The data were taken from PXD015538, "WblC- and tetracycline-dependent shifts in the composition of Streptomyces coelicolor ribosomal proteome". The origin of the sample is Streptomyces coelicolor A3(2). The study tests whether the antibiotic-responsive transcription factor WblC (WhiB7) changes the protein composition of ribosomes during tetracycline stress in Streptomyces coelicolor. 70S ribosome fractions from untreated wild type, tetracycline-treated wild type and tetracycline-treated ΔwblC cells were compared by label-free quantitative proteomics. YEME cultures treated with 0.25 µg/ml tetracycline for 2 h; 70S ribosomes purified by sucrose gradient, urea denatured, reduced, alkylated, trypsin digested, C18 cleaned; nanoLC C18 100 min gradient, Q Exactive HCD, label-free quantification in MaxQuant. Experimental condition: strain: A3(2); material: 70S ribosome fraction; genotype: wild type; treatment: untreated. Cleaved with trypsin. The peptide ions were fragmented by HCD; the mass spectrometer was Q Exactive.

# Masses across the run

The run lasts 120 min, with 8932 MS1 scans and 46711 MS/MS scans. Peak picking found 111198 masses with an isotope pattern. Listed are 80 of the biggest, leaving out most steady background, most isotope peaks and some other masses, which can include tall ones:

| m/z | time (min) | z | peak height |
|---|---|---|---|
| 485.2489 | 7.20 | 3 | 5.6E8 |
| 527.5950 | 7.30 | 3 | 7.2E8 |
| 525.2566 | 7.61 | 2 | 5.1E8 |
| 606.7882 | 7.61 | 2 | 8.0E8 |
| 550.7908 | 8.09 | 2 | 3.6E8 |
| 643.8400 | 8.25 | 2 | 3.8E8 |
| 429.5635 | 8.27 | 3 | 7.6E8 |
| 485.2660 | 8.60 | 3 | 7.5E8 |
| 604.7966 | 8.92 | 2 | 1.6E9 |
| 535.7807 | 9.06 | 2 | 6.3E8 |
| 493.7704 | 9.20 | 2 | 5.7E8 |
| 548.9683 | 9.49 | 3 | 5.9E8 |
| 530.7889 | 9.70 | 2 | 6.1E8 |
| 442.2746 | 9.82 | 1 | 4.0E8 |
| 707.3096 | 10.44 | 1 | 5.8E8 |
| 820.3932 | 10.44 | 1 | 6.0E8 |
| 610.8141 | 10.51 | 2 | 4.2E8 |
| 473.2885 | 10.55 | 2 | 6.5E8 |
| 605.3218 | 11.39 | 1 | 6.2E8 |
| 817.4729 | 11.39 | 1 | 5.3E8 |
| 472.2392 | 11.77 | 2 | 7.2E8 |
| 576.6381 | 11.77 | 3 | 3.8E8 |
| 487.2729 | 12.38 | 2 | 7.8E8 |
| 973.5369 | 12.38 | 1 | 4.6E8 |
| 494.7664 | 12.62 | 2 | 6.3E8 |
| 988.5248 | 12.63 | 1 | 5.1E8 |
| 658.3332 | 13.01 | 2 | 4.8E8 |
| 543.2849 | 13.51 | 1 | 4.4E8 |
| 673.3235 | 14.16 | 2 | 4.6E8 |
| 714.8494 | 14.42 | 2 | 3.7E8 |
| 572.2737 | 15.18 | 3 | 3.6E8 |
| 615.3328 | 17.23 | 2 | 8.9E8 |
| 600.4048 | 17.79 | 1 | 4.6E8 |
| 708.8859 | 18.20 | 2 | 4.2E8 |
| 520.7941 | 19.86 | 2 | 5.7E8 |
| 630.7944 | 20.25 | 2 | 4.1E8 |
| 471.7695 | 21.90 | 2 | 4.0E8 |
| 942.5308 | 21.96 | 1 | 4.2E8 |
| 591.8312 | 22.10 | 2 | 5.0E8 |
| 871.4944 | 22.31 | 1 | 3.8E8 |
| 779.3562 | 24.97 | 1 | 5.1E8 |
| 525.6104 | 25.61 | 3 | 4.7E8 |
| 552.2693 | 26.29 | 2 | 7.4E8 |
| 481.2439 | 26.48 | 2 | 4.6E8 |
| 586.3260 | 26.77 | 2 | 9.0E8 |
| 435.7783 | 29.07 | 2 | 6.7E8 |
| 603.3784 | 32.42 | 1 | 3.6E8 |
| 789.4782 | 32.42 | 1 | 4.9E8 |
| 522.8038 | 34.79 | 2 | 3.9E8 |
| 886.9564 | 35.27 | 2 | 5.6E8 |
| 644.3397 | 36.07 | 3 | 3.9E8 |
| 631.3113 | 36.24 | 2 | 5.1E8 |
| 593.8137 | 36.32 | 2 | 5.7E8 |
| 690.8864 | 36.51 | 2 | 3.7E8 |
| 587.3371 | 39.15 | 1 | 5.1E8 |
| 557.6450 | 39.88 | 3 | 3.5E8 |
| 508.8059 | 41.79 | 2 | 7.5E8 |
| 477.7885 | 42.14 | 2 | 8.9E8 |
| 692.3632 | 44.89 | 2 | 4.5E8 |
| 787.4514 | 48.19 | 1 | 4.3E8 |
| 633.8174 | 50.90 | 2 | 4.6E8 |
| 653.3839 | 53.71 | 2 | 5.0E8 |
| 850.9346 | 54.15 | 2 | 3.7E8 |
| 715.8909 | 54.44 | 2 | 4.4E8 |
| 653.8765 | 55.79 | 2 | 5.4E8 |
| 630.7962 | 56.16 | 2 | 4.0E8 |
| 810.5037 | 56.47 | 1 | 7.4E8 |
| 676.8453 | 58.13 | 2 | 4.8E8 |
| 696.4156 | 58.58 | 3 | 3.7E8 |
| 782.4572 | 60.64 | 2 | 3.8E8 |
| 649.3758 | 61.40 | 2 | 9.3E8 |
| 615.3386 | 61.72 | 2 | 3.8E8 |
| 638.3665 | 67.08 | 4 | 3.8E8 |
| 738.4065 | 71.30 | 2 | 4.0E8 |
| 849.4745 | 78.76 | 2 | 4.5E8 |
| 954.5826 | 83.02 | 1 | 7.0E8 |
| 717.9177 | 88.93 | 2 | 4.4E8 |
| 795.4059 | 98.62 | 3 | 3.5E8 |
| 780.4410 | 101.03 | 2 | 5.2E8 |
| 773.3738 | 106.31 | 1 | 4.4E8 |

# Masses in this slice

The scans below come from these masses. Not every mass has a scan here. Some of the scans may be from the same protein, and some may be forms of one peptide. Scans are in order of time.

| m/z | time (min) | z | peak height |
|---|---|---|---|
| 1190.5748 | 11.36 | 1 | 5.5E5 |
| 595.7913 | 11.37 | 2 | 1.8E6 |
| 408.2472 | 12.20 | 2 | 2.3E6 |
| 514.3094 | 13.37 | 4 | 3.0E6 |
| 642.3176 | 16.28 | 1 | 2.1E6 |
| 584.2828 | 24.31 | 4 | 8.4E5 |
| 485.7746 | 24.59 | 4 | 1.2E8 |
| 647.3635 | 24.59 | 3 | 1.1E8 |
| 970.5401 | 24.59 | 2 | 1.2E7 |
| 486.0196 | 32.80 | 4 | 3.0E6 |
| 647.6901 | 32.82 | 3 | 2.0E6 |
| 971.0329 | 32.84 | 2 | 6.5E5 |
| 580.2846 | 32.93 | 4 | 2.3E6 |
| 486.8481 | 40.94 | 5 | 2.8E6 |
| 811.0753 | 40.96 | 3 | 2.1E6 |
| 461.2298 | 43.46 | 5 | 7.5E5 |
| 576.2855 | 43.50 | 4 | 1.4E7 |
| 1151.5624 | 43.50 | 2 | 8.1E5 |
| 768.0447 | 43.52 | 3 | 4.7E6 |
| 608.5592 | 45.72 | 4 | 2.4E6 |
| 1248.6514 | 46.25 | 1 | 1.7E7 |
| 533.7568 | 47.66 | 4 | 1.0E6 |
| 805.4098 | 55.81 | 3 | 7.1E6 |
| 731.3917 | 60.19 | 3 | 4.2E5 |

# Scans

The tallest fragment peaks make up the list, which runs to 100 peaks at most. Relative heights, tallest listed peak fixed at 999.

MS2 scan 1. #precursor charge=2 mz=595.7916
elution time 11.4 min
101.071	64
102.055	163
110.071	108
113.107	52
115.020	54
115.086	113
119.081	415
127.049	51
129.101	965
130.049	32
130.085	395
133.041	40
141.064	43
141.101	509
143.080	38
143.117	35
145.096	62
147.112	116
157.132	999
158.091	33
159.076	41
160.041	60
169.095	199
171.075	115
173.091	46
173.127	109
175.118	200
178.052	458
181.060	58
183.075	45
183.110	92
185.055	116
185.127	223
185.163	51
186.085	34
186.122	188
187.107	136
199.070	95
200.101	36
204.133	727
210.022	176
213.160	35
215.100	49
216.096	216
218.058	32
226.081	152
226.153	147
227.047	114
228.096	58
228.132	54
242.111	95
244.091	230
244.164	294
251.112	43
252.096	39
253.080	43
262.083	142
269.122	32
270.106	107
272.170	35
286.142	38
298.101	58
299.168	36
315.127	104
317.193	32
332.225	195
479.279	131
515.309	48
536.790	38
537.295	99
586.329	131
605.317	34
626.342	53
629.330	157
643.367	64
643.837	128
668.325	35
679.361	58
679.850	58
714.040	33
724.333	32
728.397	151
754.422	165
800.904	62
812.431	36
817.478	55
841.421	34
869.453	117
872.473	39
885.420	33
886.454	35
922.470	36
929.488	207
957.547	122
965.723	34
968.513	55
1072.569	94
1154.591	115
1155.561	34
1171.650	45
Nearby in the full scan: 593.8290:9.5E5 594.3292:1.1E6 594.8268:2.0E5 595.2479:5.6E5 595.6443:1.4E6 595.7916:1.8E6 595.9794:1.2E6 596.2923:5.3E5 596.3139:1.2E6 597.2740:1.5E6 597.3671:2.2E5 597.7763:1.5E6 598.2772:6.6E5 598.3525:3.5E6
Peak labels:
147.11  y1
244.16  y2
515.31  y5
643.37  y6
872.47  y9
929.49  y10
262.08  b2
129.10  y1-H2O
130.09  y1-NH3
226.15  y2-H2O
626.34  y6-NH3
101.07  immonium Q
133.04  immonium C(cam)
Suggested sequence: TC[Carbamidomethyl]GSAAQGTLPK (confidence 0.90)
Source protein: Membrane protein (SCO4732, O86777)

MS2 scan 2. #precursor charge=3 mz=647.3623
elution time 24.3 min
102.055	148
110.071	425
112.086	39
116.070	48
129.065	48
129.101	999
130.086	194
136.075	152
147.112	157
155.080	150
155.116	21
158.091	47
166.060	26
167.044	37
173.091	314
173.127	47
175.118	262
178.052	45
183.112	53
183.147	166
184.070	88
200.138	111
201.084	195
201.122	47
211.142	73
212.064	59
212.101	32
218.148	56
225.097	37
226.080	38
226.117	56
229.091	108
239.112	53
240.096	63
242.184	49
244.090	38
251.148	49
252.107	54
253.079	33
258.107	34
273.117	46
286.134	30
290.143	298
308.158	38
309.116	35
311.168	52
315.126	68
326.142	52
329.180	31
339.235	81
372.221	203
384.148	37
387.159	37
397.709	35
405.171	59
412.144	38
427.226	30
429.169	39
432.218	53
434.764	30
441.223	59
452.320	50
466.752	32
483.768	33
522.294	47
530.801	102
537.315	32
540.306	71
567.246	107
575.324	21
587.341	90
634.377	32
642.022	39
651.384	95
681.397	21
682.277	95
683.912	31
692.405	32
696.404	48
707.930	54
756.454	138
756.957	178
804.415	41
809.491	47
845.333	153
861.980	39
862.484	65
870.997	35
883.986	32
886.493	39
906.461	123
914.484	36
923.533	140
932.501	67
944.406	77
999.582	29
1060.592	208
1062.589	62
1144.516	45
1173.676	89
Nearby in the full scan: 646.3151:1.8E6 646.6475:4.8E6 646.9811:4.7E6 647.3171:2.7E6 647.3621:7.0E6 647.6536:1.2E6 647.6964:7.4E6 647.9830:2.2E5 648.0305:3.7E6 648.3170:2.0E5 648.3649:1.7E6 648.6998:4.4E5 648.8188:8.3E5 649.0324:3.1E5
Peak labels:
147.11  y1
218.15  y2
372.22  y4
540.31  y6
696.40  y7
809.49  y8
923.53  y9
1060.59  y10
530.80  y10++
1173.68  y11
587.34  y11++
651.38  y12++
707.93  y13++
756.45  y14++
201.08  b2
315.13  b3
429.17  b4
129.10  y1-H2O
130.09  y1-NH3
200.14  y2-H2O
201.12  y2-NH3
412.14  b4-NH3
173.09  a2
226.12  int(APG)
326.14  int(NNP)
339.24  int(PLK)
452.32  int(PLKI)
102.06  immonium E
110.07  immonium H
112.09  immonium R-NH3
756.96  y14++ isotope
Suggested sequence: AENNPLKIHNLRPAPGAK (confidence 0.99)
Source protein: Large ribosomal subunit protein uL15 (rplO, P46787)

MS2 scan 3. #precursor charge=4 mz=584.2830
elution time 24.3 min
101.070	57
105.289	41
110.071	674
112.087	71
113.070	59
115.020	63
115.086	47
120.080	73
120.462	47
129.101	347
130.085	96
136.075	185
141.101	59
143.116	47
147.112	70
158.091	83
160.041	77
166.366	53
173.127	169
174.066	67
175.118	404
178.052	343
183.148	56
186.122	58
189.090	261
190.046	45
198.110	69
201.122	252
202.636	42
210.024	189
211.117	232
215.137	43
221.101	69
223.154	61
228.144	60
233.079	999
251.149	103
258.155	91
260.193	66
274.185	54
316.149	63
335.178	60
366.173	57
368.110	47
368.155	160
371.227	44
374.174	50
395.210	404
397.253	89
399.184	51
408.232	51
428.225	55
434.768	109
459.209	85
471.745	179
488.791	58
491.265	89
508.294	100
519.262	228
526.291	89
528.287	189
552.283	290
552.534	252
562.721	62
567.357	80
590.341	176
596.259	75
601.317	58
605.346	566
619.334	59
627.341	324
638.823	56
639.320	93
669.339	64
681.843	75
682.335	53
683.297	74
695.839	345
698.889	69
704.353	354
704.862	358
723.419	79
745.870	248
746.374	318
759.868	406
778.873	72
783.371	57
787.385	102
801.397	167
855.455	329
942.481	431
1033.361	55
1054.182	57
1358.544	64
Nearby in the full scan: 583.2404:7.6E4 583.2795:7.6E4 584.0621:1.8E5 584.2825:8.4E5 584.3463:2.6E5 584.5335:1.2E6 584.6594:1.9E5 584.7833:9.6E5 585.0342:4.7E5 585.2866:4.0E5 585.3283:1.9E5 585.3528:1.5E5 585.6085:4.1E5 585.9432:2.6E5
Peak labels:
175.12  y1
459.21  y3
669.34  y5
335.18  y5++
228.14  b2
519.26  b4
638.82  b10++
695.84  b12++
759.87  b13++
158.09  y1-NH3
258.16  y2-CH4SO
395.21  y3-CH4SO
508.29  y4-CH4SO
605.35  y5-CH4SO
211.12  b2-NH3
374.17  b3-NH3
491.27  a4
101.07  immonium Q
110.07  immonium H
112.09  immonium R-NH3
120.08  immonium F
136.08  immonium Y
Suggested sequence: ARYQVPERFEGGQM[Oxidation]PLHM[Oxidation]R (confidence 0.90)
Source protein: Large ribosomal subunit protein uL15 (rplO, P46787)

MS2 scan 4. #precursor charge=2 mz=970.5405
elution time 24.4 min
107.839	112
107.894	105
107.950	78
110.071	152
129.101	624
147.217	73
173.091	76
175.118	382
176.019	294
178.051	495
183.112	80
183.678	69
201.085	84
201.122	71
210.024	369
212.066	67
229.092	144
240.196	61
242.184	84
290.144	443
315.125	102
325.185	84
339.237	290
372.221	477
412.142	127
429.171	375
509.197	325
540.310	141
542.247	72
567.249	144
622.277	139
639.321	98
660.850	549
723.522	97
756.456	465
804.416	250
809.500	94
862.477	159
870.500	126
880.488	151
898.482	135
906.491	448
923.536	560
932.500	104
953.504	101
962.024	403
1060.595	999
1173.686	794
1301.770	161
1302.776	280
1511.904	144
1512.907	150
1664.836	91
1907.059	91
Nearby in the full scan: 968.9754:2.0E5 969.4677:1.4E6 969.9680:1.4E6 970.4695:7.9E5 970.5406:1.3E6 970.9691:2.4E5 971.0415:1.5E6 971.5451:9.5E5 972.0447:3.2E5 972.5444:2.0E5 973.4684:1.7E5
Same neutral mass as scan 2, in a different charge state and at about the same time. The peaks in common include scan 2's b4, y4, y6, y8, y9, y10, y11 and y14++.
Peak labels:
372.22  y4
540.31  y6
809.50  y8
923.54  y9
1060.60  y10
1173.69  y11
1301.77  y12
1511.90  y14
756.46  y14++
870.50  y16++
201.09  b2
315.13  b3
429.17  b4
880.49  b8
129.10  y1-H2O
201.12  y2-NH3
412.14  b4-NH3
509.20  b5-NH3
622.28  b6-NH3
862.48  b8-H2O
173.09  a2
962.02  parent-NH3++
229.09  int(NN)
242.18  int(LK)
325.19  int(NPL)
339.24  int(PLK)
110.07  immonium H
1512.91  y14 isotope
Suggested sequence: AENNPLKIHNLRPAPGAK (confidence 0.99)
Source protein: Large ribosomal subunit protein uL15 (rplO, P46787)

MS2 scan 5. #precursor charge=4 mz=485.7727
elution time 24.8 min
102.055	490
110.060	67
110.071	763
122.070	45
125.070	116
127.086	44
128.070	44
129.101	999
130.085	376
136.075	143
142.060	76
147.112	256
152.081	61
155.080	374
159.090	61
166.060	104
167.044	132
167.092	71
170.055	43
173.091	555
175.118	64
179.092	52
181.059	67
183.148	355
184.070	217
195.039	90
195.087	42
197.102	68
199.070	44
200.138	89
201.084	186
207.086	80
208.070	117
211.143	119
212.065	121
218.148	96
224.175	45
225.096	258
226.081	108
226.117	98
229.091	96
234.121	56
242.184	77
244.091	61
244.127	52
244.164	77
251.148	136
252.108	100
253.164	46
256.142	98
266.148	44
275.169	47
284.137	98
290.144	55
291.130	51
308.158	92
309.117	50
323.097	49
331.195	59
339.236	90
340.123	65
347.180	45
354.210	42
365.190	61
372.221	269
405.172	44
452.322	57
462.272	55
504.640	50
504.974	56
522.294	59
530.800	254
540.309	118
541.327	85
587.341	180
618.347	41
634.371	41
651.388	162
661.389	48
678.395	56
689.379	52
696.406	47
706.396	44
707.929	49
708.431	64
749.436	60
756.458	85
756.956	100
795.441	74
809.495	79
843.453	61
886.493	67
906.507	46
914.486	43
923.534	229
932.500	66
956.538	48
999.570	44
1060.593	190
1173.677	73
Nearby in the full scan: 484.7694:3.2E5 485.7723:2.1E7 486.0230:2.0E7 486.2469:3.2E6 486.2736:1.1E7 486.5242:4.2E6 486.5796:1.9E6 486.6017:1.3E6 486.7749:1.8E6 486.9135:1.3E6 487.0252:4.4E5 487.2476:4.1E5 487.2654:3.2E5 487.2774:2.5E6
Same neutral mass as scan 2, at another charge. Recurring here: that scan's y9, y10, y10++, y11, y11++, y12++, y13++ and y14++.
Peak labels:
147.11  y1
218.15  y2
275.17  y3
372.22  y4
540.31  y6
696.41  y7
809.50  y8
923.53  y9
462.27  y9++
1060.59  y10
530.80  y10++
1173.68  y11
587.34  y11++
651.39  y12++
707.93  y13++
756.46  y14++
504.64  y14+++
201.08  b2
129.10  y1-H2O
130.09  y1-NH3
200.14  y2-H2O
354.21  y4-H2O
906.51  y9-NH3
173.09  a2
226.12  int(APG)
266.15  int(PAP)
339.24  int(PLK)
365.19  int(IHN)
452.32  int(PLKI)
102.06  immonium E
110.07  immonium H
504.97  y14+++ isotope
708.43  y13++ isotope
756.96  y14++ isotope
Suggested sequence: AENNPLKIHNLRPAPGAK (confidence 0.99)
Source protein: Large ribosomal subunit protein uL15 (rplO, P46787)

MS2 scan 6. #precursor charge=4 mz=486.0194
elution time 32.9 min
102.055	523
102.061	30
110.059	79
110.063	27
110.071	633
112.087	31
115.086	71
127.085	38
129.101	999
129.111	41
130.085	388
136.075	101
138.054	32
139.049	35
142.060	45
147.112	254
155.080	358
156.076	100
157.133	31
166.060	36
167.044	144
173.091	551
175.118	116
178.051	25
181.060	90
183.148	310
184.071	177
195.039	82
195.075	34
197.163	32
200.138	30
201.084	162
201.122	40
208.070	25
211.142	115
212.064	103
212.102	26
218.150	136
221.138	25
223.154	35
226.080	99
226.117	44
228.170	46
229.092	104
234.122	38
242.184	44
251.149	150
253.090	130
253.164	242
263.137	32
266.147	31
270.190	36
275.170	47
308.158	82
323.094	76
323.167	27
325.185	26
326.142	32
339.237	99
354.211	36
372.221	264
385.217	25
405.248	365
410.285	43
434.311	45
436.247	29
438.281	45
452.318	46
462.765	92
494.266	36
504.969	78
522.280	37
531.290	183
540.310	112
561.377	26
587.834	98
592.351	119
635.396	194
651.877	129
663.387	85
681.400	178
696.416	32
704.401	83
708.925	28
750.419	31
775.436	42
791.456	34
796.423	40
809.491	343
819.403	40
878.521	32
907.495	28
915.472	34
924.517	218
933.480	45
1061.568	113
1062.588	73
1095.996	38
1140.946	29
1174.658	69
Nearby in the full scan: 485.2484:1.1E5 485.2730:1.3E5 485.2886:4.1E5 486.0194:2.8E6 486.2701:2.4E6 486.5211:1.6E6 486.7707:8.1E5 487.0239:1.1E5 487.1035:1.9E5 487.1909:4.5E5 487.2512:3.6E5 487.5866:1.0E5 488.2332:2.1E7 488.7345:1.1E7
Relative to scan 4, this peptide measures about 0.98 Da heavier. Shared peaks include that scan's b2, y4, y6 and y8. Shifted by that mass: that scan's y9 to 924.52, y10 to 1061.57, y11 to 1174.66.
Peak labels:
147.11  y1
218.15  y2
275.17  y3
372.22  y4
540.31  y6
696.42  y7
809.49  y8
405.25  y8++
924.52  y9
462.77  y9++
1061.57  y10
531.29  y10++
1174.66  y11
587.83  y11++
651.88  y12++
504.97  y14+++
201.08  b2
129.10  y1-H2O
130.09  y1-NH3
200.14  y2-H2O
201.12  y2-NH3
354.21  y4-H2O
907.50  y9-NH3
173.09  a2
226.12  int(APG)
266.15  int(PAP)
323.17  int(PAPG)
325.19  int(NPL)
326.14  int(NNP)
339.24  int(PLK)
385.22  int(N[Deamidated]LR)
438.28  int(LRPA)
452.32  int(PLKI)
494.27  int(KIHN[Deamidated])
704.40  int(PLKIHN[Deamidated])
102.06  immonium E
110.07  immonium H
112.09  immonium R-NH3
129.11  immonium R
Suggested sequence: AENNPLKIHN[Deamidated]LRPAPGAK (confidence 0.99)
Source protein: Large ribosomal subunit protein uL15 (rplO, P46787)

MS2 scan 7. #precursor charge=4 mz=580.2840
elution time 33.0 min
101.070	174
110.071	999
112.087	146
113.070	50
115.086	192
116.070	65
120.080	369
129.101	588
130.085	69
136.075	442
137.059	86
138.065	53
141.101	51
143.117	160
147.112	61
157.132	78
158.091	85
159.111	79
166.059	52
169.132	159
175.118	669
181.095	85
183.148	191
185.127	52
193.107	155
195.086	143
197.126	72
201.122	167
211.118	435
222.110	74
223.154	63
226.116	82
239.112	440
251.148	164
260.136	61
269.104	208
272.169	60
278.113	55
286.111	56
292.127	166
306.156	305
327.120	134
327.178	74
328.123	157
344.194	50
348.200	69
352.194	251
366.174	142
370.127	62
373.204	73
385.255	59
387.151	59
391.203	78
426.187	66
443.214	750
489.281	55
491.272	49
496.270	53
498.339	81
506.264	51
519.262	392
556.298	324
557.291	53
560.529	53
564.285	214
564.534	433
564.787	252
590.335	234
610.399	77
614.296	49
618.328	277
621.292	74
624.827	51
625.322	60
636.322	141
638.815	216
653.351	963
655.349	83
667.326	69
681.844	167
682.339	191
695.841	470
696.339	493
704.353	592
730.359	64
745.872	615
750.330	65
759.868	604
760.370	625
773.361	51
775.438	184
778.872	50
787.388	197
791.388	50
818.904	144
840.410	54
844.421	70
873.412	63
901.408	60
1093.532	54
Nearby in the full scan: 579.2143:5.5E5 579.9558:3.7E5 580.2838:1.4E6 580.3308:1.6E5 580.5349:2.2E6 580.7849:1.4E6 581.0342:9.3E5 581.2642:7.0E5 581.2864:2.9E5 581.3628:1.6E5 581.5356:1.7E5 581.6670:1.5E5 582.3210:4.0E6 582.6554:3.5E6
Against scan 3, this peptide measures about 16.00 Da lighter. Recurring here: that scan's b4, b10++, b12++, b13++ and y1. Shifted by that mass, divided by the ion's charge: that scan's y3 to 443.21, y5 to 653.35, y5++ to 327.18.
Peak labels:
175.12  y1
306.16  y2
443.21  y3
222.11  y3++
556.30  y4
653.35  y5
327.18  y5++
391.20  b3
519.26  b4
260.14  b4++
618.33  b5
844.42  b7
638.82  b10++
667.33  b11++
695.84  b12++
759.87  b13++
158.09  y1-NH3
426.19  y3-NH3
636.32  y5-NH3
211.12  b2-NH3
873.41  b15-NH3++
590.34  a5
564.29  parent-CH4SO++++
169.13  int(VP-CO)
197.13  int(VP)
223.15  int(LH-CO)
251.15  int(LH)
269.10  int(HM)
292.13  int(YQ)
348.20  int(PLH)
101.07  immonium Q
110.07  immonium H
112.09  immonium R-NH3
120.08  immonium F
136.08  immonium Y
564.53  parent-CH4SO++++ isotope
564.79  parent-CH4SO++++ 2nd isotope
696.34  b12++ isotope
760.37  b13++ isotope
Suggested sequence: ARYQVPERFEGGQM[Oxidation]PLHMR (confidence 0.99)
Source protein: Large ribosomal subunit protein uL15 (rplO, P46787)

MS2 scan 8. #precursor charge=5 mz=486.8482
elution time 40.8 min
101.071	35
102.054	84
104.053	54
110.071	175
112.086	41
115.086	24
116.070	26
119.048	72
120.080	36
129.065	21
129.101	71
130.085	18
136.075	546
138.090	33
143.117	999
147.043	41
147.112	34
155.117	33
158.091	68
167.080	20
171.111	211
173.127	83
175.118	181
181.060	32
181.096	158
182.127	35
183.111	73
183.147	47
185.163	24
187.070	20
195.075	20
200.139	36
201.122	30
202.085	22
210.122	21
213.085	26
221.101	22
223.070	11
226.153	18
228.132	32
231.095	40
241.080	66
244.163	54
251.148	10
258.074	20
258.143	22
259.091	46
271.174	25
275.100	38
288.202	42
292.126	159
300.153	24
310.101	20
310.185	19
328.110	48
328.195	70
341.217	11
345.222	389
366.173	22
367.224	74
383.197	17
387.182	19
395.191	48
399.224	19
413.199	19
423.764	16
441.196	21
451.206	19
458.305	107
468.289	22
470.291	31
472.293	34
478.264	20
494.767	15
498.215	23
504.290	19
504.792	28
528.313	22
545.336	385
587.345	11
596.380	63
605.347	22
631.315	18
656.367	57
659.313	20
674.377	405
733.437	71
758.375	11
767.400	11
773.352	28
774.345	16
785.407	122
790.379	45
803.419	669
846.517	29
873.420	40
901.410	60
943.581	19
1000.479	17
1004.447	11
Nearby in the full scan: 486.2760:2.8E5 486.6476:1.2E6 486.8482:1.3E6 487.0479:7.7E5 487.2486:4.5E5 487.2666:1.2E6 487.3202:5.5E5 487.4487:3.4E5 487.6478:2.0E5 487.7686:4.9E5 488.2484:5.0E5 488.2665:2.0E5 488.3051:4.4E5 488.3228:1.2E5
Peak labels:
147.11  y1
244.16  y2
399.22  y6++
504.29  y8++
292.13  b2
129.10  y1-H2O
130.09  y1-NH3
226.15  y2-H2O
596.38  y5-CH4SO
733.44  y6-CH4SO
367.22  y6-CH4SO++
943.58  y8-CH4SO
472.29  y8-CH4SO++
275.10  b2-NH3
101.07  immonium Q
102.05  immonium E
104.05  immonium M
110.07  immonium H
112.09  immonium R-NH3
120.08  immonium F
136.08  immonium Y
504.79  y8++ isotope
Suggested sequence: YQVPERFEGGQMPLHM[Oxidation]RLPK selected as M+1 (confidence 0.70)
Source protein: Large ribosomal subunit protein uL15 (rplO, P46787), if the peptide is right

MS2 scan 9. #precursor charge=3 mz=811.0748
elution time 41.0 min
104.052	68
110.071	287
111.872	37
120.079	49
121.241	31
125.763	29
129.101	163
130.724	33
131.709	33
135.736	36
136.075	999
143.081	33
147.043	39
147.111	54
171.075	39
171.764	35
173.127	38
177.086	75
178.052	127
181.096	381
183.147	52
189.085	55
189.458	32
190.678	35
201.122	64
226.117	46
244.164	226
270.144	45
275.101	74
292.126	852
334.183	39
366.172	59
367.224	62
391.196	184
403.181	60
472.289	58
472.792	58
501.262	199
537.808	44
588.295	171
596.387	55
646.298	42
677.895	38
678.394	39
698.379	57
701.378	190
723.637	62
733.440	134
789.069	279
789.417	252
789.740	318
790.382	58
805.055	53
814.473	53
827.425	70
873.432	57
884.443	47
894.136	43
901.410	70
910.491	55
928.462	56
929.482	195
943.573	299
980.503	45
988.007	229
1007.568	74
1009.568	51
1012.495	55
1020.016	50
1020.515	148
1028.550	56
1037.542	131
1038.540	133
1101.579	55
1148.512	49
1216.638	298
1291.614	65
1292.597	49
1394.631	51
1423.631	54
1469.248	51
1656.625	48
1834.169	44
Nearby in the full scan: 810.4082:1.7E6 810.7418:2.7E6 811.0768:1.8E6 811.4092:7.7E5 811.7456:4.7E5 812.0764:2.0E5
Peak labels:
147.11  y1
244.16  y2
1007.57  y8
1020.02  y17++
292.13  b2
391.20  b3
1291.61  b11
646.30  b11++
129.10  y1-H2O
596.39  y5-CH4SO
733.44  y6-CH4SO
943.57  y8-CH4SO
988.01  y17-CH4SO++
275.10  b2-NH3
789.07  parent-CH4SO+++
104.05  immonium M
110.07  immonium H
120.08  immonium F
136.08  immonium Y
1020.52  y17++ isotope
Suggested sequence: YQVPERFEGGQMPLHM[Oxidation]RLPK selected as M+2 (confidence 0.75)
Source protein: Large ribosomal subunit protein uL15 (rplO, P46787), if the peptide is right

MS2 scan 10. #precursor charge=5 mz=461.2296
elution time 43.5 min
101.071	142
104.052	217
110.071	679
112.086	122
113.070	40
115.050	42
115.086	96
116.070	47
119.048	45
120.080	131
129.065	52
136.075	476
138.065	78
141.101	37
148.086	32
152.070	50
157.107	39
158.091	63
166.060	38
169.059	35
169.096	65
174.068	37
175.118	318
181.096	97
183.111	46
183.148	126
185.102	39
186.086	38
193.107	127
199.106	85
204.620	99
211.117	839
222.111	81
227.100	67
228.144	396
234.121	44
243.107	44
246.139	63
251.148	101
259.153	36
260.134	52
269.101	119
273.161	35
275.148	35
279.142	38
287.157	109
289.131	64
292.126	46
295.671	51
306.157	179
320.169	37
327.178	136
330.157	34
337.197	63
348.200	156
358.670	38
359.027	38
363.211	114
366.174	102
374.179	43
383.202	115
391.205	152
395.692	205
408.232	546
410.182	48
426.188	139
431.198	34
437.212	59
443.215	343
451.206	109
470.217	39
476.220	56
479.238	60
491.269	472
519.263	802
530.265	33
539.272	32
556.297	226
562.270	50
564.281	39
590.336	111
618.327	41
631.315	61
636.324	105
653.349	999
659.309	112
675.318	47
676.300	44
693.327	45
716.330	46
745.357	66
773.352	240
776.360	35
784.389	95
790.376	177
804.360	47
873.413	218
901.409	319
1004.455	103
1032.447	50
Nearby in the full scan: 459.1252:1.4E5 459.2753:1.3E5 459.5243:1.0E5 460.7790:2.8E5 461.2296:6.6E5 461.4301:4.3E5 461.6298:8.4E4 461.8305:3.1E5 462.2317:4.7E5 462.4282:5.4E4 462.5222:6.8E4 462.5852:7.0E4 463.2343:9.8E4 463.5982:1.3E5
Against scan 7, the neutral mass is about 16.00 Da lighter. Recurring here: scan 7's b5, y1, y2, y3, y3++, y4, y5 and y5++.
Peak labels:
175.12  y1
306.16  y2
443.22  y3
222.11  y3++
556.30  y4
653.35  y5
327.18  y5++
784.39  y6
562.27  y14+++
228.14  b2
391.21  b3
519.26  b4
260.13  b4++
618.33  b5
383.20  b9+++
157.11  y1-H2O
158.09  y1-NH3
289.13  y2-NH3
426.19  y3-NH3
539.27  y4-NH3
636.32  y5-NH3
211.12  b2-NH3
374.18  b3-NH3
363.21  a3
491.27  a4
590.34  a5
115.05  int(GG)
186.09  int(GQ)
199.11  int(PE-CO)
227.10  int(PE)
243.11  int(GGQ)
251.15  int(LH)
292.13  int(YQ)
320.17  int(RY)
348.20  int(PLH)
479.24  int(MPLH)
530.27  int(PERF)
659.31  int(PERFE)
716.33  int(PERFEG)
101.07  immonium Q
104.05  immonium M
110.07  immonium H
112.09  immonium R-NH3
120.08  immonium F
136.08  immonium Y
Suggested sequence: ARYQVPERFEGGQMPLHMR (confidence 0.99)
Source protein: Large ribosomal subunit protein uL15 (rplO, P46787)

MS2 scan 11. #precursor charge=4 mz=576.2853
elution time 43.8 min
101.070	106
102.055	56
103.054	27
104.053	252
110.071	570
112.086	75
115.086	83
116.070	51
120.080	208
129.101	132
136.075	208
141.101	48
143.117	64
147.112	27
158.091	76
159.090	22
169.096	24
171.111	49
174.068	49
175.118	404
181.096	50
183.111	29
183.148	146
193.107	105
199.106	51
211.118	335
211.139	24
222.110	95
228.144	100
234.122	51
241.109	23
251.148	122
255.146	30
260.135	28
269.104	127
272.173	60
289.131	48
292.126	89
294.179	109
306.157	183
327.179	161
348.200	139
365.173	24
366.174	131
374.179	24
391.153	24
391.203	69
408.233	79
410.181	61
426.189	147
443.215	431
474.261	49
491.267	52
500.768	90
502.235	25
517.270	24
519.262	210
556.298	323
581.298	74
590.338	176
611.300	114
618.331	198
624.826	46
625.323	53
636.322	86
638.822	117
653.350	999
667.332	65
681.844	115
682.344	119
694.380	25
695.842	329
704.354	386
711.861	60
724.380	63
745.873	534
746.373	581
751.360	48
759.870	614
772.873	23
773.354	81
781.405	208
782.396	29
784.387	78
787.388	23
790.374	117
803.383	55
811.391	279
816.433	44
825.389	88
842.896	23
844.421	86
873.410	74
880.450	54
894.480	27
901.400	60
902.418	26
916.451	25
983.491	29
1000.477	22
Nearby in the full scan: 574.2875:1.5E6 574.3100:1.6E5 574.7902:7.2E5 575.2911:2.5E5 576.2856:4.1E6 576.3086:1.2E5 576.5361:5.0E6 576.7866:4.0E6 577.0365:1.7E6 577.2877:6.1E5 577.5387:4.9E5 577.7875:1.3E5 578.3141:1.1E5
The same neutral mass as scan 10, at another charge and at about the same time. Recurring here: scan 10's y1, y2, y3, y3++, y4, y5, y5++ and y6.
Peak labels:
175.12  y1
306.16  y2
443.22  y3
222.11  y3++
556.30  y4
653.35  y5
327.18  y5++
784.39  y6
842.90  y14++
228.14  b2
391.20  b3
519.26  b4
260.14  b4++
618.33  b5
844.42  b7
500.77  b8++
638.82  b10++
667.33  b11++
695.84  b12++
759.87  b13++
825.39  b14++
158.09  y1-NH3
289.13  y2-NH3
426.19  y3-NH3
636.32  y5-NH3
211.12  b2-NH3
374.18  b3-NH3
502.24  b4-NH3
983.49  b8-NH3
751.36  b13-NH3++
491.27  a4
590.34  a5
816.43  a7
241.11  int(HM-CO)
251.15  int(LH)
269.10  int(HM)
292.13  int(YQ)
348.20  int(PLH)
101.07  immonium Q
102.06  immonium E
104.05  immonium M
110.07  immonium H
112.09  immonium R-NH3
120.08  immonium F
136.08  immonium Y
Suggested sequence: ARYQVPERFEGGQMPLHMR (confidence 0.99)
Source protein: Large ribosomal subunit protein uL15 (rplO, P46787)

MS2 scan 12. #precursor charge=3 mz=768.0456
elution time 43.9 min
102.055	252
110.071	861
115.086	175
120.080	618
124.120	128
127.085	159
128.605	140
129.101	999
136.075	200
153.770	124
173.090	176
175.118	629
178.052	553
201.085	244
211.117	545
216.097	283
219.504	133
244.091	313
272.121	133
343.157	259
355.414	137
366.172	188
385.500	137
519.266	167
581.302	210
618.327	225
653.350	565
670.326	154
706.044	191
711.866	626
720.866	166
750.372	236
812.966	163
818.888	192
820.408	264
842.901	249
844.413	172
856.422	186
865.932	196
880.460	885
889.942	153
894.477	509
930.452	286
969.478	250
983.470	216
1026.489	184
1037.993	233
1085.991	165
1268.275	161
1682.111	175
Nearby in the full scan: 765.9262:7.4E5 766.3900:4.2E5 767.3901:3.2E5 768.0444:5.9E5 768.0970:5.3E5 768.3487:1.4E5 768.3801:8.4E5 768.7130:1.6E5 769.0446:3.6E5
The same neutral mass as scan 11, at another charge and at about the same time. The peaks in common include that scan's b4, b5, b7, y1, y5 and y14++.
Peak labels:
175.12  y1
653.35  y5
969.48  y8
1026.49  y9
842.90  y14++
1037.99  y17++
519.27  b4
618.33  b5
844.41  b7
930.45  b16++
720.87  y12-H2O++
211.12  b2-NH3
244.09  int(EGG)
102.06  immonium E
110.07  immonium H
120.08  immonium F
136.08  immonium Y
Suggested sequence: ARYQVPERFEGGQMPLHMR (confidence 0.90)
Source protein: Large ribosomal subunit protein uL15 (rplO, P46787)

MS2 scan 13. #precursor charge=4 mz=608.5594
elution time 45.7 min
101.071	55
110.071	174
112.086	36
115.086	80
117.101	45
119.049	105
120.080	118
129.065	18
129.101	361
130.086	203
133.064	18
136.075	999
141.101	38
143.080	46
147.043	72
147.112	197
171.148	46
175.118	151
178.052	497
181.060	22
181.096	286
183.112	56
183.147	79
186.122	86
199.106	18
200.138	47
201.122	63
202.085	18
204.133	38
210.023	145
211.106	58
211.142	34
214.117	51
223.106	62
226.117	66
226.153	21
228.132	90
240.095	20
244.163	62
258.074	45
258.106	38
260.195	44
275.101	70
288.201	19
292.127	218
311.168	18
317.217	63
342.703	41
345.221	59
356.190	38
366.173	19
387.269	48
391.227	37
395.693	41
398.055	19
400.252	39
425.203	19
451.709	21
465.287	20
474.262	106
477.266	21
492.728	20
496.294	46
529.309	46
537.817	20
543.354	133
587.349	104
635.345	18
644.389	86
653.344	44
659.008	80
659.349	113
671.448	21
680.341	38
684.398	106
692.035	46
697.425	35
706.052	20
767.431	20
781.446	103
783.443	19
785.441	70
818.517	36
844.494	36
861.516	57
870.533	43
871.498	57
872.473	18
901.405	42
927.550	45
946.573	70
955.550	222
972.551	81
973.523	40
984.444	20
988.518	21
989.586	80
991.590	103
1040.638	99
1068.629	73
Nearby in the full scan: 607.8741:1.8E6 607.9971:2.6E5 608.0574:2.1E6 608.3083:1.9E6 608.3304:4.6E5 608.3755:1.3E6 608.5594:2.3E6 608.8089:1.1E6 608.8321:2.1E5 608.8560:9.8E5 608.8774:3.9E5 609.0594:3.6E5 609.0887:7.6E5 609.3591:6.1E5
Peak labels:
147.11  y1
244.16  y2
644.39  y5
781.45  y6
391.23  y6++
991.59  y8
496.29  y8++
680.34  y17+++
292.13  b2
129.10  y1-H2O
130.09  y1-NH3
226.15  y2-H2O
275.10  b2-NH3
425.20  int(HMR)
101.07  immonium Q
110.07  immonium H
112.09  immonium R-NH3
120.08  immonium F
136.08  immonium Y
Suggested sequence: YQVPERFEGGQM[Oxidation]PLHMRLPK selected as M+2 (confidence 0.90)
Source protein: Large ribosomal subunit protein uL15 (rplO, P46787)

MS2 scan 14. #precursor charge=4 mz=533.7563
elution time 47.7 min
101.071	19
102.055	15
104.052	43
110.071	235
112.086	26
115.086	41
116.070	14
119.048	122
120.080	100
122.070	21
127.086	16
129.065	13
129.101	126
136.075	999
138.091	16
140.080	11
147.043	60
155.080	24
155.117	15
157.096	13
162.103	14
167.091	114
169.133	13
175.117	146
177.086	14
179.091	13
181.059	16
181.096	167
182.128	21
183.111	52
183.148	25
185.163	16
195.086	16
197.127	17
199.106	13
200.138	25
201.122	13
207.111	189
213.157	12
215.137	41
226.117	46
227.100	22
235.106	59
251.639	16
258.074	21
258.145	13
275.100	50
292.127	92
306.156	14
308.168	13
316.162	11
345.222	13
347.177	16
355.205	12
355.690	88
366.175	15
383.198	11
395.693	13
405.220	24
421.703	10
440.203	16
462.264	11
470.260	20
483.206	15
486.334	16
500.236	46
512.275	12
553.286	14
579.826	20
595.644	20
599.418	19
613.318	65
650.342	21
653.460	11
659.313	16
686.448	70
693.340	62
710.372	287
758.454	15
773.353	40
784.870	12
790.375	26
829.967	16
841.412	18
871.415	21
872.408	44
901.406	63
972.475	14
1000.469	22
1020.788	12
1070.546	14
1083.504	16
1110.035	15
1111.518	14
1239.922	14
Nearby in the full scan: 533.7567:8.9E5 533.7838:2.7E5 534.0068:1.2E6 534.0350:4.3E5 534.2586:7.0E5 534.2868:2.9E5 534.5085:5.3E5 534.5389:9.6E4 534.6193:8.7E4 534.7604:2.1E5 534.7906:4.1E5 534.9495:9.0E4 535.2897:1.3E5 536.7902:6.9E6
Peak labels:
175.12  y1
306.16  y2
500.24  y3
613.32  y4
710.37  y5
355.69  y5++
841.41  y6
1083.50  y9
871.42  y14++
292.13  b2
483.21  y3-NH3
693.34  y5-NH3
347.18  y5-NH3++
275.10  b2-NH3
169.13  int(VP-CO)
197.13  int(VP)
199.11  int(PE-CO)
227.10  int(PE)
308.17  int(LH[Carbamidomethyl])
383.20  int(PER)
405.22  int(PLH[Carbamidomethyl])
659.31  int(PERFE)
101.07  immonium Q
102.06  immonium E
104.05  immonium M
110.07  immonium H
112.09  immonium R-NH3
120.08  immonium F
136.08  immonium Y
Suggested sequence: YQVPERFEGGQMPLH[Carbamidomethyl]MR (confidence 0.75)
Source protein: Large ribosomal subunit protein uL15 (rplO, P46787), if the peptide is right

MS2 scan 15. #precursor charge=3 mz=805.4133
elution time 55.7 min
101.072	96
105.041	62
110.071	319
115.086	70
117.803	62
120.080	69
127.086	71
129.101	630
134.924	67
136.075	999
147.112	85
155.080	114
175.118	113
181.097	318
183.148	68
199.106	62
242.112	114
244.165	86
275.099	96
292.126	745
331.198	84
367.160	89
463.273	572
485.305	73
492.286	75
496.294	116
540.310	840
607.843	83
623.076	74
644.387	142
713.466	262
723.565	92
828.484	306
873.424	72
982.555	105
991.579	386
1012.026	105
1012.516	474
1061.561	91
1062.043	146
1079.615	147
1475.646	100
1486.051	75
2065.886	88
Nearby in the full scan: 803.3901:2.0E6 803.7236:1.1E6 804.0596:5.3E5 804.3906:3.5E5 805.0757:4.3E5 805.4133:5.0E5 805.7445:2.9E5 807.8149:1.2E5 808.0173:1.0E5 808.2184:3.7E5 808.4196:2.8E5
Peak labels:
147.11  y1
244.17  y2
644.39  y5
991.58  y8
496.29  y8++
1012.03  y17++
1061.56  y18++
292.13  b2
129.10  y1-H2O
275.10  b2-NH3
101.07  immonium Q
110.07  immonium H
120.08  immonium F
136.08  immonium Y
Suggested sequence: YQVPERFEGGQMPLHMRLPK selected as M+1 (confidence 0.65); YQVPERFEGGQ[Deamidated]MPLHMRLPK (confidence 0.25)
A deamidated peptide is hard to tell from a heavier isotope of the unmodified one.
Source protein: Large ribosomal subunit protein uL15 (rplO, P46787)

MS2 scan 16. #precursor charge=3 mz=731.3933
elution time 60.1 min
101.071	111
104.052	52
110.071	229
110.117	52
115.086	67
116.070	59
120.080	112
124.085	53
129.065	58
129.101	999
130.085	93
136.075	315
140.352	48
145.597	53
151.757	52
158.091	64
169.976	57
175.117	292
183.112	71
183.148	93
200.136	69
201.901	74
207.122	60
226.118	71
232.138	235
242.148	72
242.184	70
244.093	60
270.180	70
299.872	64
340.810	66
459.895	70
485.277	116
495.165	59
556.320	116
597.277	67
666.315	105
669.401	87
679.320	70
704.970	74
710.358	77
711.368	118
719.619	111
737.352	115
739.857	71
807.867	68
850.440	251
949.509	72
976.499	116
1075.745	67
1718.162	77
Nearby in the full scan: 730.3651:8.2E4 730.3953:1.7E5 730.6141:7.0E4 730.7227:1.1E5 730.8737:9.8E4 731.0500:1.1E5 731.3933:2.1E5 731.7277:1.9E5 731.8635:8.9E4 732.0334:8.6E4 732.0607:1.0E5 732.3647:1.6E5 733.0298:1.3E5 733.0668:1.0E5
Peak labels:
175.12  y1
232.14  y2
666.32  y6
737.35  y7
850.44  y8
949.51  y9
242.18  b2
158.09  y1-NH3
101.07  immonium Q
120.08  immonium F
136.08  immonium Y
Suggested sequence: IKLQDPEKYQVIATAFDGR (confidence 0.90)
Source protein: Cell division protein FtsX (SCO2968, Q9L1S7)

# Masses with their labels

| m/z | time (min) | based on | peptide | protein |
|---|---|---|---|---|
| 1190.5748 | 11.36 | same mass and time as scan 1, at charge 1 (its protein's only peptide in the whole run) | TC[Carbamidomethyl]GSAAQGTLPK | Membrane protein (O86777) (rests on one peptide) |
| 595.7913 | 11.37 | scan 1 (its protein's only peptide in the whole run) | TC[Carbamidomethyl]GSAAQGTLPK | Membrane protein (O86777) (rests on one peptide) |
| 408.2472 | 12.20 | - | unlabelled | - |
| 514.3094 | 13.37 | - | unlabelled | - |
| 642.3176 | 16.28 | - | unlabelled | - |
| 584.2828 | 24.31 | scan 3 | ARYQVPERFEGGQM[Oxidation]PLHM[Oxidation]R | rplO |
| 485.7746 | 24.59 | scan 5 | AENNPLKIHNLRPAPGAK | rplO |
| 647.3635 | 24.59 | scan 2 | AENNPLKIHNLRPAPGAK | rplO |
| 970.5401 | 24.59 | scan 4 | AENNPLKIHNLRPAPGAK | rplO |
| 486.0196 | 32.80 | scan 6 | AENNPLKIHN[Deamidated]LRPAPGAK | rplO |
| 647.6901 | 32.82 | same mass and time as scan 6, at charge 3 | AENNPLKIHN[Deamidated]LRPAPGAK | rplO |
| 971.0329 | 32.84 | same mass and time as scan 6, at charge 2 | AENNPLKIHN[Deamidated]LRPAPGAK | rplO |
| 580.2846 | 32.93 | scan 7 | ARYQVPERFEGGQM[Oxidation]PLHMR | rplO |
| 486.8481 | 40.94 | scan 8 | YQVPERFEGGQMPLHM[Oxidation]RLPK selected as M+1 (uncertain) | rplO, if the peptide is right |
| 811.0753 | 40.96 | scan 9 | YQVPERFEGGQMPLHM[Oxidation]RLPK selected as M+2 (uncertain) | rplO, if the peptide is right |
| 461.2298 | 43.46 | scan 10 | ARYQVPERFEGGQMPLHMR | rplO |
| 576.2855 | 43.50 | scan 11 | ARYQVPERFEGGQMPLHMR | rplO |
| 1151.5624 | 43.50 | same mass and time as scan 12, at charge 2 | ARYQVPERFEGGQMPLHMR | rplO |
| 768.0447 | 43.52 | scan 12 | ARYQVPERFEGGQMPLHMR | rplO |
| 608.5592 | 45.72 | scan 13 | YQVPERFEGGQM[Oxidation]PLHMRLPK selected as M+2 | rplO |
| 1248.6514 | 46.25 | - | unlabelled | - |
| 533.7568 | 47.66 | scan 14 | YQVPERFEGGQMPLH[Carbamidomethyl]MR (uncertain) | rplO, if the peptide is right |
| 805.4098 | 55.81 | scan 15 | YQVPERFEGGQMPLHMRLPK selected as M+1 (uncertain) | rplO |
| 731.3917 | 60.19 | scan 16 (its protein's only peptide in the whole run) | IKLQDPEKYQVIATAFDGR | Cell division protein FtsX (Q9L1S7) (rests on one peptide) |

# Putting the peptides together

- Scans 2, 3, 4, 5, 6, 7, 10, 11, 12, 13 and 15: 3 peptides of Large ribosomal subunit protein uL15 (rplO, P46787). These scans cover residues 2-19 and 45-66 of its 151 residues. Scans 8, 9 and 14 may belong here too.